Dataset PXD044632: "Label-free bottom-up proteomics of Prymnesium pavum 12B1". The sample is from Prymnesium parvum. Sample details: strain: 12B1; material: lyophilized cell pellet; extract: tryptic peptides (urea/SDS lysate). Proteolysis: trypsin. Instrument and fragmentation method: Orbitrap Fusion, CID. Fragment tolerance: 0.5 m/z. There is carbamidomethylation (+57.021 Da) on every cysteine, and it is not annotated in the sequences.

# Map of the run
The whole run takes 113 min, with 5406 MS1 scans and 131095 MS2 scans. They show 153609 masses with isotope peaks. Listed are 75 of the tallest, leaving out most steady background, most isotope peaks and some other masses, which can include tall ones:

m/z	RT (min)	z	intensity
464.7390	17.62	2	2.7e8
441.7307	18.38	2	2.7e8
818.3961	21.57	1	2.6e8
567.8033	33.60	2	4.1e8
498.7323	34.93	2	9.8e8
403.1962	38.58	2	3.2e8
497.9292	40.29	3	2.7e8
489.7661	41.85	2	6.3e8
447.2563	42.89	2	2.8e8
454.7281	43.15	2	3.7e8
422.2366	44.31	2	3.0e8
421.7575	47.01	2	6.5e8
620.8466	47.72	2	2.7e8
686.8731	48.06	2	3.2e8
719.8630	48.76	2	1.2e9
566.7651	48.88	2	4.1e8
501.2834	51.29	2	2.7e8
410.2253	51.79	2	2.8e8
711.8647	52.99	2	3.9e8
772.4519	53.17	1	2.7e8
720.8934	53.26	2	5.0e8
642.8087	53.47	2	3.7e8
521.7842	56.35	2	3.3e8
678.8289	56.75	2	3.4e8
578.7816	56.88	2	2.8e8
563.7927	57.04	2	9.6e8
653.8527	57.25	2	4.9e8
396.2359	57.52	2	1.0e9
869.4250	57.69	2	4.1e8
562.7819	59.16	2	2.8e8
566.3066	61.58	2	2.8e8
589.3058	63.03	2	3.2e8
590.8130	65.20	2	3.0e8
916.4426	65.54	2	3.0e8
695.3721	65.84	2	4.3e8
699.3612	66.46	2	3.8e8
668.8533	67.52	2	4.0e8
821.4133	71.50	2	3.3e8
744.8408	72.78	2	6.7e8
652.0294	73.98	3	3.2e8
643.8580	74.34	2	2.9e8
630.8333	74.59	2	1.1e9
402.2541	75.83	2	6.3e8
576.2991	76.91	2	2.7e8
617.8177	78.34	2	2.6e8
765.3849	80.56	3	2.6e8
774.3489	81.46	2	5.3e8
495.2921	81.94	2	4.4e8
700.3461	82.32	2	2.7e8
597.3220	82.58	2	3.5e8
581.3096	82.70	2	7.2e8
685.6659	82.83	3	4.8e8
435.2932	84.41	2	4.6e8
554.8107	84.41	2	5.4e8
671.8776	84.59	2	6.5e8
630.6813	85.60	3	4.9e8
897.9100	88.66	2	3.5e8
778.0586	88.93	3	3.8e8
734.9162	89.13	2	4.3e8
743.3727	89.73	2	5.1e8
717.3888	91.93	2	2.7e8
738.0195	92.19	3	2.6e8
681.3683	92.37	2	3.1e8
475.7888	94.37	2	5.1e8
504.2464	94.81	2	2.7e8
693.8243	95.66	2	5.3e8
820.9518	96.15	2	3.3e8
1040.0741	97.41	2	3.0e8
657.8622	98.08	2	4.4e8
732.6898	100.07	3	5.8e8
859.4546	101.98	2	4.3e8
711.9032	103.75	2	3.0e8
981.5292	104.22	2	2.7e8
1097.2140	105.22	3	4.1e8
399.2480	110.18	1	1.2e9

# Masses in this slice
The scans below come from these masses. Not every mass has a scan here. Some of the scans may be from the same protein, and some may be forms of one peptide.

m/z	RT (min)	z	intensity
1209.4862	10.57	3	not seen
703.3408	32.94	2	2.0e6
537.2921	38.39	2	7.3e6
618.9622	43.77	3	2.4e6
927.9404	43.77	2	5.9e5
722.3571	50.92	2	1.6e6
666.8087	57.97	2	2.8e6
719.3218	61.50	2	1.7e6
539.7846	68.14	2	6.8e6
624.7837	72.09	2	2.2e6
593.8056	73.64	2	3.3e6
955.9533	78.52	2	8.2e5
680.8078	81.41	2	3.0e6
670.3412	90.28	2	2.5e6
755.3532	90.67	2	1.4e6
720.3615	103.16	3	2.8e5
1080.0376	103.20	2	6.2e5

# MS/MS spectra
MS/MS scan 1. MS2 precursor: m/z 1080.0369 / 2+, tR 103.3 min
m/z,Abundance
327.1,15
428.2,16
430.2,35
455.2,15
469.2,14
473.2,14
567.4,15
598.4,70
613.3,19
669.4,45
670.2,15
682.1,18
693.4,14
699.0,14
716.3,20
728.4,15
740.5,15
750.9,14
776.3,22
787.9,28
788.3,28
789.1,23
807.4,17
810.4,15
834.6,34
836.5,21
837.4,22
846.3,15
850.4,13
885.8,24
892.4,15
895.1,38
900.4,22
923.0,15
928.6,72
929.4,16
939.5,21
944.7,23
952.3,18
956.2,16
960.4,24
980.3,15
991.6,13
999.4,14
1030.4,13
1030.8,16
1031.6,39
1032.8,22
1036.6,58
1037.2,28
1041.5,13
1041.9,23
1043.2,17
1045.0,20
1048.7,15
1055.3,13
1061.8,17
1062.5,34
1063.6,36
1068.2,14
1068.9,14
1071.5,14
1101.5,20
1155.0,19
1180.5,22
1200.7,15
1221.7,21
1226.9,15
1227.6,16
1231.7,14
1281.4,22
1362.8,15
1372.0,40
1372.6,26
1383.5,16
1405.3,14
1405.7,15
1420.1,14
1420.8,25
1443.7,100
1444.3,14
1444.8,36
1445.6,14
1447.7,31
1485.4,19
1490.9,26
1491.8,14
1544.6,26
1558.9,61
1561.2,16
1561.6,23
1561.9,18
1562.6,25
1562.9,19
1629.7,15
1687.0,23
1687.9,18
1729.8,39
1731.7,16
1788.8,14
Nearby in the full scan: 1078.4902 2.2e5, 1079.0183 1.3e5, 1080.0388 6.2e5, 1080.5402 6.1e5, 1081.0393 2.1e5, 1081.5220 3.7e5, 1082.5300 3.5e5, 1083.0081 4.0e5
Hits:
1) ASNSLGADPFASLGMAAPAPVSK 0.99
Source protein: Protein kinase domain-containing protein (AB1Y20_016196, A0AB34IFN7)
Ions assigned:
  1443.7 y15
  928.6 y10
  598.4 y6
  1558.9 y16
  669.4 y7
  1031.6 b11
  1729.8 b19
  430.2 y4
  1490.9 b16
  960.4 b10
  1687.0 y18
  1561.6 b17
  1032.8 b11+i
  716.3 b8
  1101.5 b12-NH3
  1687.9 y18+i
  929.4 y10+i
  740.5 y8
  455.2 b5-H2O
  1629.7 y17
  473.2 b5
  1231.7 b13
  1491.8 b16+i
  1041.5 y11

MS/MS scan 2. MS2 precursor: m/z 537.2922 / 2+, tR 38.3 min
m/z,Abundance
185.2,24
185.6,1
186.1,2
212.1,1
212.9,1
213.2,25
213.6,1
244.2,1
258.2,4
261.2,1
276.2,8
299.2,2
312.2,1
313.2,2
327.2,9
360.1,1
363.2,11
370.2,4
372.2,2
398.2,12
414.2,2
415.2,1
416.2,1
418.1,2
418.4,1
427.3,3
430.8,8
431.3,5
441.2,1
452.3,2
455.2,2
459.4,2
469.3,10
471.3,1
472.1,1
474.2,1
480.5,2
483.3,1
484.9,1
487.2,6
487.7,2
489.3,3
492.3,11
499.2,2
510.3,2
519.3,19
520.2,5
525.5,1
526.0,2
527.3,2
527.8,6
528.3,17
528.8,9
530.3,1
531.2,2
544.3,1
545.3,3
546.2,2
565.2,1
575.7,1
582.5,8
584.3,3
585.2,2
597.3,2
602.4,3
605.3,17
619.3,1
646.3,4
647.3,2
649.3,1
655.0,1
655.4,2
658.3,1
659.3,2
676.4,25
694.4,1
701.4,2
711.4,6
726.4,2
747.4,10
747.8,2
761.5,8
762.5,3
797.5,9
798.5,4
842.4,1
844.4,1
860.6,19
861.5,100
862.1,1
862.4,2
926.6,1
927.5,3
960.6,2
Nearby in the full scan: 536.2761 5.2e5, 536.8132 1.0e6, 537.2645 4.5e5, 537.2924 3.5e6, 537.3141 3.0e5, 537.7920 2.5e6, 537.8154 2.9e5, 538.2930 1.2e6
Hits:
1) LVNAALESEK 0.99
Source protein: Uncharacterized protein (AB1Y20_006381, A0AB34J2I2)
Ions assigned:
  861.5 y8
  676.4 y6
  213.2 b2
  185.2 a2
  528.3 parent-H2O^2
  605.3 y5
  398.2 b4
  363.2 y3
  492.3 y4
  469.3 b5
  747.4 y7
  327.2 b3
  276.2 y2
  582.5 b6
  711.4 b7
  431.3 y8^2
  798.5 b8
  258.2 y2-H2O
  370.2 a4
  927.5 b9
  960.6 y9

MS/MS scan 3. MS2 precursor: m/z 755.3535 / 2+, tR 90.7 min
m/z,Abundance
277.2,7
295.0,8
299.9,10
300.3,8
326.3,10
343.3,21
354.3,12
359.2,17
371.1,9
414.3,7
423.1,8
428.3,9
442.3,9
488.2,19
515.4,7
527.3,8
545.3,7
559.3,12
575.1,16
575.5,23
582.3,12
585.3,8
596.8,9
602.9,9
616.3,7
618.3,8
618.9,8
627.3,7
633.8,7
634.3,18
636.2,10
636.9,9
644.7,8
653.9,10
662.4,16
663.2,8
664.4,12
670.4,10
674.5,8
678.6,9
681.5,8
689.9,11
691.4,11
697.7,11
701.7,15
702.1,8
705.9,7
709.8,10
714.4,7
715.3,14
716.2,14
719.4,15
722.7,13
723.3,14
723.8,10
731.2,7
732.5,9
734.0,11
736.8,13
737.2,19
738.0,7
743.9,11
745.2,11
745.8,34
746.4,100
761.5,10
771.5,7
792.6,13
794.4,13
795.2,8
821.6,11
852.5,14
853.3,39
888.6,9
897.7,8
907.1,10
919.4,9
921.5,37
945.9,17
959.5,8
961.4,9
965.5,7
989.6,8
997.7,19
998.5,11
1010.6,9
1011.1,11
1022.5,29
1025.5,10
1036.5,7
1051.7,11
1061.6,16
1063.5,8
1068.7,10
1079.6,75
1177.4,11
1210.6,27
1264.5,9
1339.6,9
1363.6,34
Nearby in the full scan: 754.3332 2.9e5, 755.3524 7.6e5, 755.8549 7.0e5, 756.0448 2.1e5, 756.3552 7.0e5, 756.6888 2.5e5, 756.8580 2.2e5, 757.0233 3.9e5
Hits:
1) VAEMGTCWSELVK 0.99
Source protein: Uncharacterized protein (AB1Y20_006381, A0AB34J2I2)
Ions assigned:
  746.4 parent-H2O^2
  1079.6 y9
  921.5 y7
  1363.6 b12
  1022.5 y8 or b9
  1210.6 y10
  575.5 y5
  488.2 b5 or y4
  359.2 y3
  761.5 y6
  670.4 y11^2
  1264.5 b11
  1339.6 y11
  300.3 b3
  731.2 b7-H2O
  705.9 y12^2

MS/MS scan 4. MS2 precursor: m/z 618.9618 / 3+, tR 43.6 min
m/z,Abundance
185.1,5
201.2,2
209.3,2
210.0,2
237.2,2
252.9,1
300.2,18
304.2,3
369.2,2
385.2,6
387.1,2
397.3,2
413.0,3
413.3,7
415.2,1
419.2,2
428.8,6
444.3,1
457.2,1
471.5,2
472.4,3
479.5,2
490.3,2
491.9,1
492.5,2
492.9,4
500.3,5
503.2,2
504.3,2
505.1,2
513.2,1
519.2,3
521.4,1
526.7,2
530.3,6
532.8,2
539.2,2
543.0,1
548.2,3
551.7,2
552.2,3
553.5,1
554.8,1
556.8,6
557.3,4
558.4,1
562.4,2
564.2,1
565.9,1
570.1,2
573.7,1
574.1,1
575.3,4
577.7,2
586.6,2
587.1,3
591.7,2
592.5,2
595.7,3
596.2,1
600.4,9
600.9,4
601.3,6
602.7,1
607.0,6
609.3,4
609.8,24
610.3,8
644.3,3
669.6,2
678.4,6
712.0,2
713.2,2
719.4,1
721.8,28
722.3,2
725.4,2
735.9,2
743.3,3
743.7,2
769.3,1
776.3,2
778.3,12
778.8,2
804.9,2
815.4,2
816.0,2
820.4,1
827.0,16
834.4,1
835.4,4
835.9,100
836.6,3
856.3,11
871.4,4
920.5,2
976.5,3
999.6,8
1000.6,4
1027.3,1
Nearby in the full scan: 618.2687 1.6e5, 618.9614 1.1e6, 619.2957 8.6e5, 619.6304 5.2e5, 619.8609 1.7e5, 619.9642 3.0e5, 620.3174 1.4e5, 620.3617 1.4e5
Hits:
1) AIDLSQDQKPDNPEER 0.99
Source protein: PPM-type phosphatase domain-containing protein (AB1Y20_020977, A0AB34JK03)
Ions assigned:
  835.9 y14^2
  721.8 y12^2
  300.2 b3
  827.0 y14-H2O^2
  778.3 y13^2
  856.3 y7
  600.4 a6
  610.3 b6-H2O
  999.6 b9
  413.3 b4
  530.3 y4
  428.8 y7^2
  678.4 y11^2
  556.8 y9^2
  185.1 b2
  1000.6 b9+i
  492.9 y8^2
  871.4 b8
  743.3 b7
  644.3 y5
  304.2 y2

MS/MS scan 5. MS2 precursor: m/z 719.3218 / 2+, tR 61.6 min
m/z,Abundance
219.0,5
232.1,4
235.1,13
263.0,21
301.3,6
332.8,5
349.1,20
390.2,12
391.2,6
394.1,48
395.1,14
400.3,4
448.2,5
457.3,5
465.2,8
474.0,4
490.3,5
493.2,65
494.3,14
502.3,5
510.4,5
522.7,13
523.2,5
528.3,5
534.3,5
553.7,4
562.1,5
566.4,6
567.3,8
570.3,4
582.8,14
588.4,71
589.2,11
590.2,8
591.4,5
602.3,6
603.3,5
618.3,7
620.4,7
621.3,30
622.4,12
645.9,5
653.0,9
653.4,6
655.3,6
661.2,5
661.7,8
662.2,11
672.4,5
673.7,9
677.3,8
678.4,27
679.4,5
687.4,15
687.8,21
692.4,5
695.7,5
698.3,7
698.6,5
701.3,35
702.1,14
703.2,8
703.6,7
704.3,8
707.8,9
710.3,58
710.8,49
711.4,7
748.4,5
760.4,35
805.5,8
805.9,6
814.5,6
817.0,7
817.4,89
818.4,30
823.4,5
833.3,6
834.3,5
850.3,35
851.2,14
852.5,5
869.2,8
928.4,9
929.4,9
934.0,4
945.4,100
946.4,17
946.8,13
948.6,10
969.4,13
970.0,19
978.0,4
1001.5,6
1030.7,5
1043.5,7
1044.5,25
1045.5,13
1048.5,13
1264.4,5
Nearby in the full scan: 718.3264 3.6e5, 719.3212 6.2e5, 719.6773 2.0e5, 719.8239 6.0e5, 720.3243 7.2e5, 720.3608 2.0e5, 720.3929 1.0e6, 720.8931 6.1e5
Hits:
1) DFMVQGGDPTGTGR 0.99
Source protein: Peptidyl-prolyl cis-trans isomerase (AB1Y20_021576, A0AB34JJW0)
Ions assigned:
  945.4 y10
  817.4 y9
  588.4 y6
  493.2 b4
  710.3 parent-H2O^2
  394.1 b3
  850.3 b8
  760.4 y8
  818.4 y9+i
  621.3 b5
  678.4 b6
  1044.5 y11
  263.0 b2
  946.4 y10+i
  851.2 b8+i
  395.1 b3+i
  494.3 b4+i
  235.1 a2
  522.7 y11^2
  1045.5 y11+i
  1048.5 b10
  390.2 y4
  622.4 b5+i
  589.2 y6+i
  928.4 y10-NH3
  653.0 y13-H2O^2
  465.2 a4
  833.3 b8-NH3
  679.4 b6+i
  661.2 b6-NH3
  232.1 y2
  570.3 y6-H2O

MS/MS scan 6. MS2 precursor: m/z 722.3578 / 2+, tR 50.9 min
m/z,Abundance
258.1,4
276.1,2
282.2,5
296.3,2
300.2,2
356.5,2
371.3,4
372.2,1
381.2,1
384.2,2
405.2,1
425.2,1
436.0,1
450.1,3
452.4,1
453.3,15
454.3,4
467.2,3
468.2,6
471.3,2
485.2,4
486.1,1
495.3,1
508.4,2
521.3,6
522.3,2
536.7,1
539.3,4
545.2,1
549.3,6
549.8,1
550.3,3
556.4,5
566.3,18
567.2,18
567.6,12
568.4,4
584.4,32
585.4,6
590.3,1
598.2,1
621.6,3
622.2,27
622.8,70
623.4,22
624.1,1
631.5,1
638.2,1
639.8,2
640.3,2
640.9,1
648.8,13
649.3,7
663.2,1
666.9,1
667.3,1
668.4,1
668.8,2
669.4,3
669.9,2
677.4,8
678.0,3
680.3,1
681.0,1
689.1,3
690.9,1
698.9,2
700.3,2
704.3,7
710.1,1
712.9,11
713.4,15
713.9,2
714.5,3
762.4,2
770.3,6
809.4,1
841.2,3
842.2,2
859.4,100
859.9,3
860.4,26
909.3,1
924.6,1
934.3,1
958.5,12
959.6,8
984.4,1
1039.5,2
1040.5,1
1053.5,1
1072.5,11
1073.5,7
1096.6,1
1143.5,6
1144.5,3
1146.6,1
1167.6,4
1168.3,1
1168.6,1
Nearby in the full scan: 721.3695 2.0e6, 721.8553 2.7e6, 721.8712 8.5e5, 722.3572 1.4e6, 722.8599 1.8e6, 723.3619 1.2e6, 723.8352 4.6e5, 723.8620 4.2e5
Hits:
1) LSVANVPKDDQEGA with an M+1 precursor 0.99
Source protein: PPM-type phosphatase domain-containing protein (AB1Y20_020977, A0AB34JK03)
Ions assigned:
  859.4 y8
  584.4 b6
  622.2 y12^2
  566.3 b6-H2O
  648.8 b12^2
  958.5 y9
  712.9 parent-H2O^2
  1072.5 y10
  677.4 b13^2
  959.6 y9+i
  1073.5 y10+i
  585.4 b6+i
  1143.5 y11
  282.2 b3-H2O
  556.4 a6
  258.1 y3-H2O
  1167.6 b11
  485.2 b5
  371.3 b4
  1144.5 y11+i
  1039.5 b10
  276.1 y3
  762.4 y7
  372.2 b4+i
  486.1 b5+i
  1040.5 b10+i

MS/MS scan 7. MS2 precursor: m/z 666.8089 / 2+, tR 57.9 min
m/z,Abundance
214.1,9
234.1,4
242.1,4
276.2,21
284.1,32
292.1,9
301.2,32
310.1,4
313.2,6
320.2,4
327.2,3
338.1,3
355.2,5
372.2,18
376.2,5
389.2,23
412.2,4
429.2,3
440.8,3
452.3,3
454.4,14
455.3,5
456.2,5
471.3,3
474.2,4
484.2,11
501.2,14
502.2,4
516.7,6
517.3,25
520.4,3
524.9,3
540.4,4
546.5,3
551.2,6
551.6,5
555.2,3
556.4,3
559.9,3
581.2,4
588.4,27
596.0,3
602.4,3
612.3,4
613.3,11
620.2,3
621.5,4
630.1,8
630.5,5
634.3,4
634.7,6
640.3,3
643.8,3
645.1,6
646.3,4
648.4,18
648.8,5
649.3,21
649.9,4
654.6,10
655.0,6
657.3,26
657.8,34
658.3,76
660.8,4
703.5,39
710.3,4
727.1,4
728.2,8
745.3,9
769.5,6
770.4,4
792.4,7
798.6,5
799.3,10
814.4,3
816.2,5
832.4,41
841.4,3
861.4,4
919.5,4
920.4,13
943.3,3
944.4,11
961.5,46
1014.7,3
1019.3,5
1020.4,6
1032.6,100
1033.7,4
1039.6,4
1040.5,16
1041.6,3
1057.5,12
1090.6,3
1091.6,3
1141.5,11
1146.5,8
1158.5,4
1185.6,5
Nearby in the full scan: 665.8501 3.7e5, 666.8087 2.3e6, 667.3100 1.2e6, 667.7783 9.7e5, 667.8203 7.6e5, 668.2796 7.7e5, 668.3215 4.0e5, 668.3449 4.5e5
Hits:
1) WNAEEDAQLTR 0.99
Source protein: Uncharacterized protein (AB1Y20_006381, A0AB34J2I2)
Ions assigned:
  1032.6 y9
  658.3 parent-H2O^2
  961.5 y8
  832.4 y7
  703.5 y6
  301.2 b2
  284.1 b2-NH3
  588.4 y5
  517.3 y4
  389.2 y3
  276.2 y2
  372.2 b3
  1040.5 b9-NH3
  501.2 b4
  1057.5 b9
  944.4 b8
  484.2 b4-NH3
  613.3 b5-NH3
  1141.5 b10-NH3
  799.3 b7-NH3
  745.3 b6
  728.2 b6-NH3
  1146.5 y10
  355.2 b3-NH3
  1158.5 b10
  502.2 b4+i
  612.3 b5-H2O
  1039.6 b9-H2O
  1033.7 y9+i
  814.4 y7-H2O
  1041.6 b9-NH3+i

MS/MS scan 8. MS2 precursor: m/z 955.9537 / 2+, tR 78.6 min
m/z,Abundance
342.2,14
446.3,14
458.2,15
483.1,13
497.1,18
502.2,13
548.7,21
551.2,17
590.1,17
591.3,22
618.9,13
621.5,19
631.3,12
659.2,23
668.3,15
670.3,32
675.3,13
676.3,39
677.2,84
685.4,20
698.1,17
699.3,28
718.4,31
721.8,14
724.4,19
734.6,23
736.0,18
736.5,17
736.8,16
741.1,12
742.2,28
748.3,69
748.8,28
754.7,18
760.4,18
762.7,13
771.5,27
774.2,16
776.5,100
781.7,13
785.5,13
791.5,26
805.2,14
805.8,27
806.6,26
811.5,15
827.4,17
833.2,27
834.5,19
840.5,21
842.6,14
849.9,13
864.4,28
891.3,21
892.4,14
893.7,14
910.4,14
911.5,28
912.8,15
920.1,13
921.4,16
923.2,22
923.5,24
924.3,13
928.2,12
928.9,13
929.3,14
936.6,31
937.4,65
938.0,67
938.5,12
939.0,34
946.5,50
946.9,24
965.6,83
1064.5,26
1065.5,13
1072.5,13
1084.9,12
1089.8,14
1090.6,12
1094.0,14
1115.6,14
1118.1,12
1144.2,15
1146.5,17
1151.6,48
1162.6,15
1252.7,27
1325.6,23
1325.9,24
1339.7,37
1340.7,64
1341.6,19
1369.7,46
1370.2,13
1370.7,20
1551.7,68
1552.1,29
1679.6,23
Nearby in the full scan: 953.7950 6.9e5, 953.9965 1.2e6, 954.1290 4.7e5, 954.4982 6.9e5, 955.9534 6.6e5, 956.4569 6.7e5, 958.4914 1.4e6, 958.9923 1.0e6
Hits:
1) SSGQPDSTSVTQDYLLGR 0.99
Source protein: MRH domain-containing protein (AB1Y20_011139, A0AB34IMH2)
Ions assigned:
  776.5 y14^2
  965.6 y8
  1551.7 y14
  946.5 b10
  1151.6 y10
  1339.7 y12
  670.3 y12^2
  742.2 b8-H2O
  864.4 y7
  1252.7 y11
  1064.5 y9
  946.9 parent-H2O^2
  659.2 b7
  1679.6 b16 or y15
  840.5 y15^2
  621.5 y5
  760.4 b8
  736.5 y6
  458.2 y4
  342.2 b4-H2O
  1065.5 y9+i
  631.3 a7

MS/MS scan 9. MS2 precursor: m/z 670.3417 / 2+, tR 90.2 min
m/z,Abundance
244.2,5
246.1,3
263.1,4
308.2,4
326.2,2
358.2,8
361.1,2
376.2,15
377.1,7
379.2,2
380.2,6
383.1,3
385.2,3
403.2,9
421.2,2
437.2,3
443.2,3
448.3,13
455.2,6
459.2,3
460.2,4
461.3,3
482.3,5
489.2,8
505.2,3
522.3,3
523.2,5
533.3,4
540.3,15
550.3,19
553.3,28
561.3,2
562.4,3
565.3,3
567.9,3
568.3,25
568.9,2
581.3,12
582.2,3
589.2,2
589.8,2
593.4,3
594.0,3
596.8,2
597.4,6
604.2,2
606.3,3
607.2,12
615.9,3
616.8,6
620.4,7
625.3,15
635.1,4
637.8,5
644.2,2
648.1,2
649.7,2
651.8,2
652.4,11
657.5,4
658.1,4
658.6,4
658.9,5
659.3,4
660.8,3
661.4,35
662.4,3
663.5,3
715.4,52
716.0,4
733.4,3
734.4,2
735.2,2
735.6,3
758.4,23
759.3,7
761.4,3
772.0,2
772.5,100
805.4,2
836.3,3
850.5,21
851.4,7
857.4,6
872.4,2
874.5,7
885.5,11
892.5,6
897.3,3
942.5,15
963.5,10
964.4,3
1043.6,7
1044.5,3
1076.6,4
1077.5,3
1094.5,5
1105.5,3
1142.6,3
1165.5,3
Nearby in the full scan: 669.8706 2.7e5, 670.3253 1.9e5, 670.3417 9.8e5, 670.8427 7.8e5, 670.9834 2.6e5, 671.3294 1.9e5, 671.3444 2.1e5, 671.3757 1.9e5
Hits:
1) FSYGLGPGLAMAR 0.99
Source protein: PPM-type phosphatase domain-containing protein (AB1Y20_020977, A0AB34JK03)
Ions assigned:
  772.5 y8
  715.4 y7
  661.4 parent-H2O^2
  553.3 y11^2
  568.3 b5
  550.3 b5-H2O
  942.5 y10
  540.3 a5
  625.3 b6
  448.3 y4
  885.5 y9
  963.5 b10
  358.2 y7^2
  874.5 b9-H2O
  455.2 b4
  892.5 b9
  380.2 b3-H2O
  1094.5 b11
  1076.6 b11-H2O
  437.2 b4-H2O
  246.1 y2
  964.4 b10+i
  761.4 b8-H2O
  1165.5 b12
  1077.5 b11-H2O+i
  561.3 y5

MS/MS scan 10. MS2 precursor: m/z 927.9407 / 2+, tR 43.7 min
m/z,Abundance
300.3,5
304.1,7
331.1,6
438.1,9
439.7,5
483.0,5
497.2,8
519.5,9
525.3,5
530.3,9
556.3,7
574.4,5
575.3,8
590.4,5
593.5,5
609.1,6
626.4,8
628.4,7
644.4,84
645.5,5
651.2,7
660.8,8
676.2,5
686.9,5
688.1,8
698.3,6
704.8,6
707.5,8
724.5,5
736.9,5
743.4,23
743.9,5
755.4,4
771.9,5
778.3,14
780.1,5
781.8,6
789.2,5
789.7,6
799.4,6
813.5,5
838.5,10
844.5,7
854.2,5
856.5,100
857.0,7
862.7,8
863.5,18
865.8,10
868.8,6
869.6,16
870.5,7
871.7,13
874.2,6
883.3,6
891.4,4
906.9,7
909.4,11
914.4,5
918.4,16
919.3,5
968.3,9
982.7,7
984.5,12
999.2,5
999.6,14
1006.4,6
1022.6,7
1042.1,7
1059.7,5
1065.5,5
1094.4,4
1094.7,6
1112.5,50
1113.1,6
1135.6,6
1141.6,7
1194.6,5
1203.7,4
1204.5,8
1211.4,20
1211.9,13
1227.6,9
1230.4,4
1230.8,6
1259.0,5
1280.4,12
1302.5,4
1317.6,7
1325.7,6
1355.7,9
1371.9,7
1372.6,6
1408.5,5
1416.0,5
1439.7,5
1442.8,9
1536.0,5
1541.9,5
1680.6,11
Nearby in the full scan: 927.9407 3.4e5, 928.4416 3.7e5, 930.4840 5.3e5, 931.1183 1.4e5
Same neutral mass as scan 4, at another charge and at about the same time. Recurring here: scan 4's b7, b8, b9, y2, y4, y5, y7 and y13^2.
Hits:
1) AIDLSQDQKPDNPEER 0.99
Source protein: PPM-type phosphatase domain-containing protein (AB1Y20_020977, A0AB34JK03)
Ions assigned:
  856.5 y7
  644.4 y5
  1112.5 y9
  743.4 b7
  778.3 y13^2
  999.6 b9
  871.7 b8
  1211.9 b11
  984.5 y8
  1680.6 b15
  838.5 y7-H2O
  1227.6 y10
  1442.8 y12
  1355.7 y11
  530.3 y4
  626.4 y5-H2O
  304.1 y2
  982.7 b9-NH3
  628.4 b6
  1094.7 y9-H2O
  1325.7 b12
  300.3 b3
  1194.6 b11-NH3
  645.5 y5+i

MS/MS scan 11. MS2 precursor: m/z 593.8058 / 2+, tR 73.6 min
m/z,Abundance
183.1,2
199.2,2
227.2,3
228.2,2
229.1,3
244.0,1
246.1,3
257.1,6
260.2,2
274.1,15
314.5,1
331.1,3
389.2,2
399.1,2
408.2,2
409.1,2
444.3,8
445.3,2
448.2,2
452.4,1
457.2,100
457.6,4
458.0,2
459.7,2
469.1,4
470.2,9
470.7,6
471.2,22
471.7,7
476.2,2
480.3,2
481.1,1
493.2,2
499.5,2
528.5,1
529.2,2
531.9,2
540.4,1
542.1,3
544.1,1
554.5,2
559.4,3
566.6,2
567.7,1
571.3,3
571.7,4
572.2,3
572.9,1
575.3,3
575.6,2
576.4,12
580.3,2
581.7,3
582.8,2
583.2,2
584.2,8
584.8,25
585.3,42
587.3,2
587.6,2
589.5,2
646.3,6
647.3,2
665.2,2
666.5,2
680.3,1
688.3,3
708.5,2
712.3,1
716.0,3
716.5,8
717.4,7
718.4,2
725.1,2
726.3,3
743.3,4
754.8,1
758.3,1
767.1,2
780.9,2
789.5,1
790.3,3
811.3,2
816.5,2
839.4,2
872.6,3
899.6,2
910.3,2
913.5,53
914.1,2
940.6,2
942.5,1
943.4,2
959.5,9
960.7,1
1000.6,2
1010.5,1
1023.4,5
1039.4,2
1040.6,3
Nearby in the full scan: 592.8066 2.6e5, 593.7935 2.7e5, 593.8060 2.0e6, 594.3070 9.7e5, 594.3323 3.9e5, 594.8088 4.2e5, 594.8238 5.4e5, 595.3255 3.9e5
Hits:
1) WSPQEDIAIK 0.99
Source protein: Uncharacterized protein (AB1Y20_006381, A0AB34J2I2)
Ions assigned:
  457.2 y8^2
  913.5 y8
  585.3 parent-H2O^2
  471.2 a4
  274.1 b2
  444.3 y4
  1023.4 b9-NH3
  743.3 b6
  559.4 y5
  688.3 y6
  246.1 a2
  726.3 b6-NH3
  1040.6 b9
  331.1 y3
  816.5 y7
  839.4 b7-NH3
  445.3 y4+i
  260.2 y2

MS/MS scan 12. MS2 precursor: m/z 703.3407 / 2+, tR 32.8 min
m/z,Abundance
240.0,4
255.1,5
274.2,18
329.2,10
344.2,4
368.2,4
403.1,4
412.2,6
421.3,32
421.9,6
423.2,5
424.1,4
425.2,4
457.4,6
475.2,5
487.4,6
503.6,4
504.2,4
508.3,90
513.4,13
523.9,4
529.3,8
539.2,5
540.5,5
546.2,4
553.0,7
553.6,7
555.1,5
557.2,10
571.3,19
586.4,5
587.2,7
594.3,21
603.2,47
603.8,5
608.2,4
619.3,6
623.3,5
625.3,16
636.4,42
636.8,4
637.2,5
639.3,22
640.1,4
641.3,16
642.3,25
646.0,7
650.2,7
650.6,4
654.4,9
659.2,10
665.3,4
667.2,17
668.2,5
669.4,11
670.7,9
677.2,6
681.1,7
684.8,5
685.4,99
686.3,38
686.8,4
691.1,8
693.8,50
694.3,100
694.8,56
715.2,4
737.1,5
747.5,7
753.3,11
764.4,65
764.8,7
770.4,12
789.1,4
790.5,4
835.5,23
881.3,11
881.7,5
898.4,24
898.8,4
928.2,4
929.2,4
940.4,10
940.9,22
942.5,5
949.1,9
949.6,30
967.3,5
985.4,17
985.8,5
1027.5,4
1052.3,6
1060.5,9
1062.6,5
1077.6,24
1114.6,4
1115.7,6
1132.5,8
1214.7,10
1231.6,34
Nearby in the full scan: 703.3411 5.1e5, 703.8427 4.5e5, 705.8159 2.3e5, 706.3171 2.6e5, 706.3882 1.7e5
Hits:
1) AEQQNAQQSFVR 0.99
Source protein: PPM-type phosphatase domain-containing protein (AB1Y20_020977, A0AB34JK03)
Ions assigned:
  694.3 parent-H2O^2
  508.3 y4
  764.4 y6
  603.2 y10^2
  636.4 y5
  1231.6 b11
  421.3 y3
  949.6 y8
  642.3 b6
  1077.6 y9
  898.4 b8
  835.5 y7
  594.3 y10-H2O^2
  571.3 b5
  274.2 y2
  985.4 b9
  625.3 b6-NH3
  770.4 b7
  753.3 b7-NH3
  329.2 b3
  1214.7 b11-NH3
  1060.5 y9-NH3
  1132.5 b10
  619.3 y5-NH3
  475.2 y8^2

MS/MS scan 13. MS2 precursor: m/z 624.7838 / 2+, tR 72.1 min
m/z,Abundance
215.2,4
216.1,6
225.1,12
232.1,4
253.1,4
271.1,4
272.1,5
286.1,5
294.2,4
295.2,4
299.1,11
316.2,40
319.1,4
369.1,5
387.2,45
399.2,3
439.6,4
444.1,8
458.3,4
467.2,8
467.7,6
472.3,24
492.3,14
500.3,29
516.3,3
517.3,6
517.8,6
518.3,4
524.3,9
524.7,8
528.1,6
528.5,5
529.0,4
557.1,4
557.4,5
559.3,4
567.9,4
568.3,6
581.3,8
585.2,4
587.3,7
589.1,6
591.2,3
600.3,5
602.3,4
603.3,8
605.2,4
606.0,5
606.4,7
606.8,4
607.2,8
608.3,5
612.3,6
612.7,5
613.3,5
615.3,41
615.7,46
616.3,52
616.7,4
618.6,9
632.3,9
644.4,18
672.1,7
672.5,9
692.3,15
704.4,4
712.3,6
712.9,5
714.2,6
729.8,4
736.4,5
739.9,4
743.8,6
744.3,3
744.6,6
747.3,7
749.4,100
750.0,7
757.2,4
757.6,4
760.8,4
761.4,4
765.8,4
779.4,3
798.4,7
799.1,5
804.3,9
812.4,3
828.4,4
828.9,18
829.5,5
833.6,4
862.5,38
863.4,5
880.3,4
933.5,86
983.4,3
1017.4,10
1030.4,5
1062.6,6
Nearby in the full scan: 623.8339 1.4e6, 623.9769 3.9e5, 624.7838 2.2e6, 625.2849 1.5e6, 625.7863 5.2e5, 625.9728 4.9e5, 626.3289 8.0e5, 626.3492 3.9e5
Hits:
1) WEAIGAEMEGR 0.99
Source protein: Uncharacterized protein (AB1Y20_006381, A0AB34J2I2)
Ions assigned:
  749.4 y7
  933.5 y9
  616.3 parent-H2O^2
  387.2 b3
  316.2 b2
  862.5 y8
  500.3 b4
  472.3 a4
  692.3 y6
  492.3 y4
  299.1 b2-NH3
  1017.4 b9
  467.2 y9^2
  603.3 y5-H2O
  1062.6 y10
  369.1 b3-H2O
  863.4 y8+i
  215.2 y2-NH3
  232.1 y2

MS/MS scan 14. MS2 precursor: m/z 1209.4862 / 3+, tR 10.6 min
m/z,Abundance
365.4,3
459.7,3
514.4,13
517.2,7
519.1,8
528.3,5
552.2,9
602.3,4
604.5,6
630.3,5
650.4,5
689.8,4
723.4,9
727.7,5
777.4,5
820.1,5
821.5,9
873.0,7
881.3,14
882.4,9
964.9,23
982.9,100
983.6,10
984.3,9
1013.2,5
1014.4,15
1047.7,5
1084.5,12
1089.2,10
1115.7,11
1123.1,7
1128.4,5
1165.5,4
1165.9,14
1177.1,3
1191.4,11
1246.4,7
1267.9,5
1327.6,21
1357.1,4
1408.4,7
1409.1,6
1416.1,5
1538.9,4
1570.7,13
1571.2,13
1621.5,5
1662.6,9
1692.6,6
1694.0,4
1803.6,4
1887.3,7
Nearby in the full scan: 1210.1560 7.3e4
Hits: no confident match

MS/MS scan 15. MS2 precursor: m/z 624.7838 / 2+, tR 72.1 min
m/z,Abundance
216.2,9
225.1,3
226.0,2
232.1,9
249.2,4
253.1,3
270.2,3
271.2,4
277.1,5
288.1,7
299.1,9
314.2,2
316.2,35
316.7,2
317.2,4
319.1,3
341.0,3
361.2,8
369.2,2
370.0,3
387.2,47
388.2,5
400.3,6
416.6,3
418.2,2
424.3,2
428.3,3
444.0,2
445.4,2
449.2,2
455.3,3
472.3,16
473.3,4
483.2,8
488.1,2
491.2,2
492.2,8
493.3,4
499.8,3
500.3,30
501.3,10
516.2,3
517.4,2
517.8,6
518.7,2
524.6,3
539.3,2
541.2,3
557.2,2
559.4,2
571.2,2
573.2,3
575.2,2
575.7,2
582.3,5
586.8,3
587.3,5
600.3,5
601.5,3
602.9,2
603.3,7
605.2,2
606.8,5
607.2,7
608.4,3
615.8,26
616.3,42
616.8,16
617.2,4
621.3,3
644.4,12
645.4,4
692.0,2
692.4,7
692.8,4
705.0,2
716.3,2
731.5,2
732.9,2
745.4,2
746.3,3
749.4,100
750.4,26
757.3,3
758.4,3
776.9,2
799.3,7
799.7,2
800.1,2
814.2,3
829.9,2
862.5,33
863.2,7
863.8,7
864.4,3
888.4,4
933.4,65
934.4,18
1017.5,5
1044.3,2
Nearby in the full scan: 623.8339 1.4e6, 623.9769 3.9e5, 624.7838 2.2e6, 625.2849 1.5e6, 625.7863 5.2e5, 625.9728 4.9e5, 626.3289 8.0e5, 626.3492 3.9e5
Same precursor as scan 13 and at about the same time. Shared peaks include that scan's b4, b9, y2, y4, y6, y7, y8 and y9.
Hits:
1) WEAIGAEMEGR 0.99
Source protein: Uncharacterized protein (AB1Y20_006381, A0AB34J2I2)
Ions assigned:
  749.4 y7
  933.4 y9
  387.2 b3
  316.2 b2
  862.5 y8
  500.3 b4
  750.4 y7+i
  615.8 parent-H2O^2
  934.4 y9+i
  472.3 a4
  501.3 b4+i
  232.1 y2
  299.1 b2-NH3
  361.2 y3
  492.2 y4
  603.3 y5-H2O
  288.1 a2
  692.4 y6
  388.2 b3+i
  1017.5 b9
  888.4 b8
  621.3 y5
  757.3 b7
  369.2 b3-H2O
  539.3 b5-H2O
  557.2 b5

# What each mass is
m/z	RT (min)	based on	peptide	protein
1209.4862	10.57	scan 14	unlabelled	-
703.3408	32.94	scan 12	AEQQNAQQSFVR	PPM-type phosphatase domain-containing protein (A0AB34JK03)
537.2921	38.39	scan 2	LVNAALESEK	Uncharacterized protein (A0AB34J2I2)
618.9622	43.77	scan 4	AIDLSQDQKPDNPEER	PPM-type phosphatase domain-containing protein (A0AB34JK03)
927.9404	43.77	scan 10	AIDLSQDQKPDNPEER	PPM-type phosphatase domain-containing protein (A0AB34JK03)
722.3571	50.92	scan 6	LSVANVPKDDQEGA with an M+1 precursor	PPM-type phosphatase domain-containing protein (A0AB34JK03)
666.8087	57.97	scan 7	WNAEEDAQLTR	Uncharacterized protein (A0AB34J2I2)
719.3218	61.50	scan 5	DFMVQGGDPTGTGR	Peptidyl-prolyl cis-trans isomerase (A0AB34JJW0)
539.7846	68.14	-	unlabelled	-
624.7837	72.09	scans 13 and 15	WEAIGAEMEGR	Uncharacterized protein (A0AB34J2I2)
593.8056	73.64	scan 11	WSPQEDIAIK	Uncharacterized protein (A0AB34J2I2)
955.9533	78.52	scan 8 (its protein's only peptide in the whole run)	SSGQPDSTSVTQDYLLGR	MRH domain-containing protein (A0AB34IMH2) (rests on one peptide)
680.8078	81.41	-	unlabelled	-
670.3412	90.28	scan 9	FSYGLGPGLAMAR	PPM-type phosphatase domain-containing protein (A0AB34JK03)
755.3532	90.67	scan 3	VAEMGTCWSELVK	Uncharacterized protein (A0AB34J2I2)
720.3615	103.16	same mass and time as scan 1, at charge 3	ASNSLGADPFASLGMAAPAPVSK	Protein kinase domain-containing protein (A0AB34IFN7)
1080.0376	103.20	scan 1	ASNSLGADPFASLGMAAPAPVSK	Protein kinase domain-containing protein (A0AB34IFN7)

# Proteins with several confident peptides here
- Scans 2, 3, 7, 11, 13 and 15: 5 peptides of Uncharacterized protein (AB1Y20_006381, A0AB34J2I2). These scans cover residues 76-96, 110-120, 143-152 and 155-167 of its 282 residues.
- Scans 4, 6, 9, 10 and 12: 4 peptides of PPM-type phosphatase domain-containing protein (AB1Y20_020977, A0AB34JK03). These scans cover residues 184-199, 224-236, 387-398 and 401-414 of its 414 residues.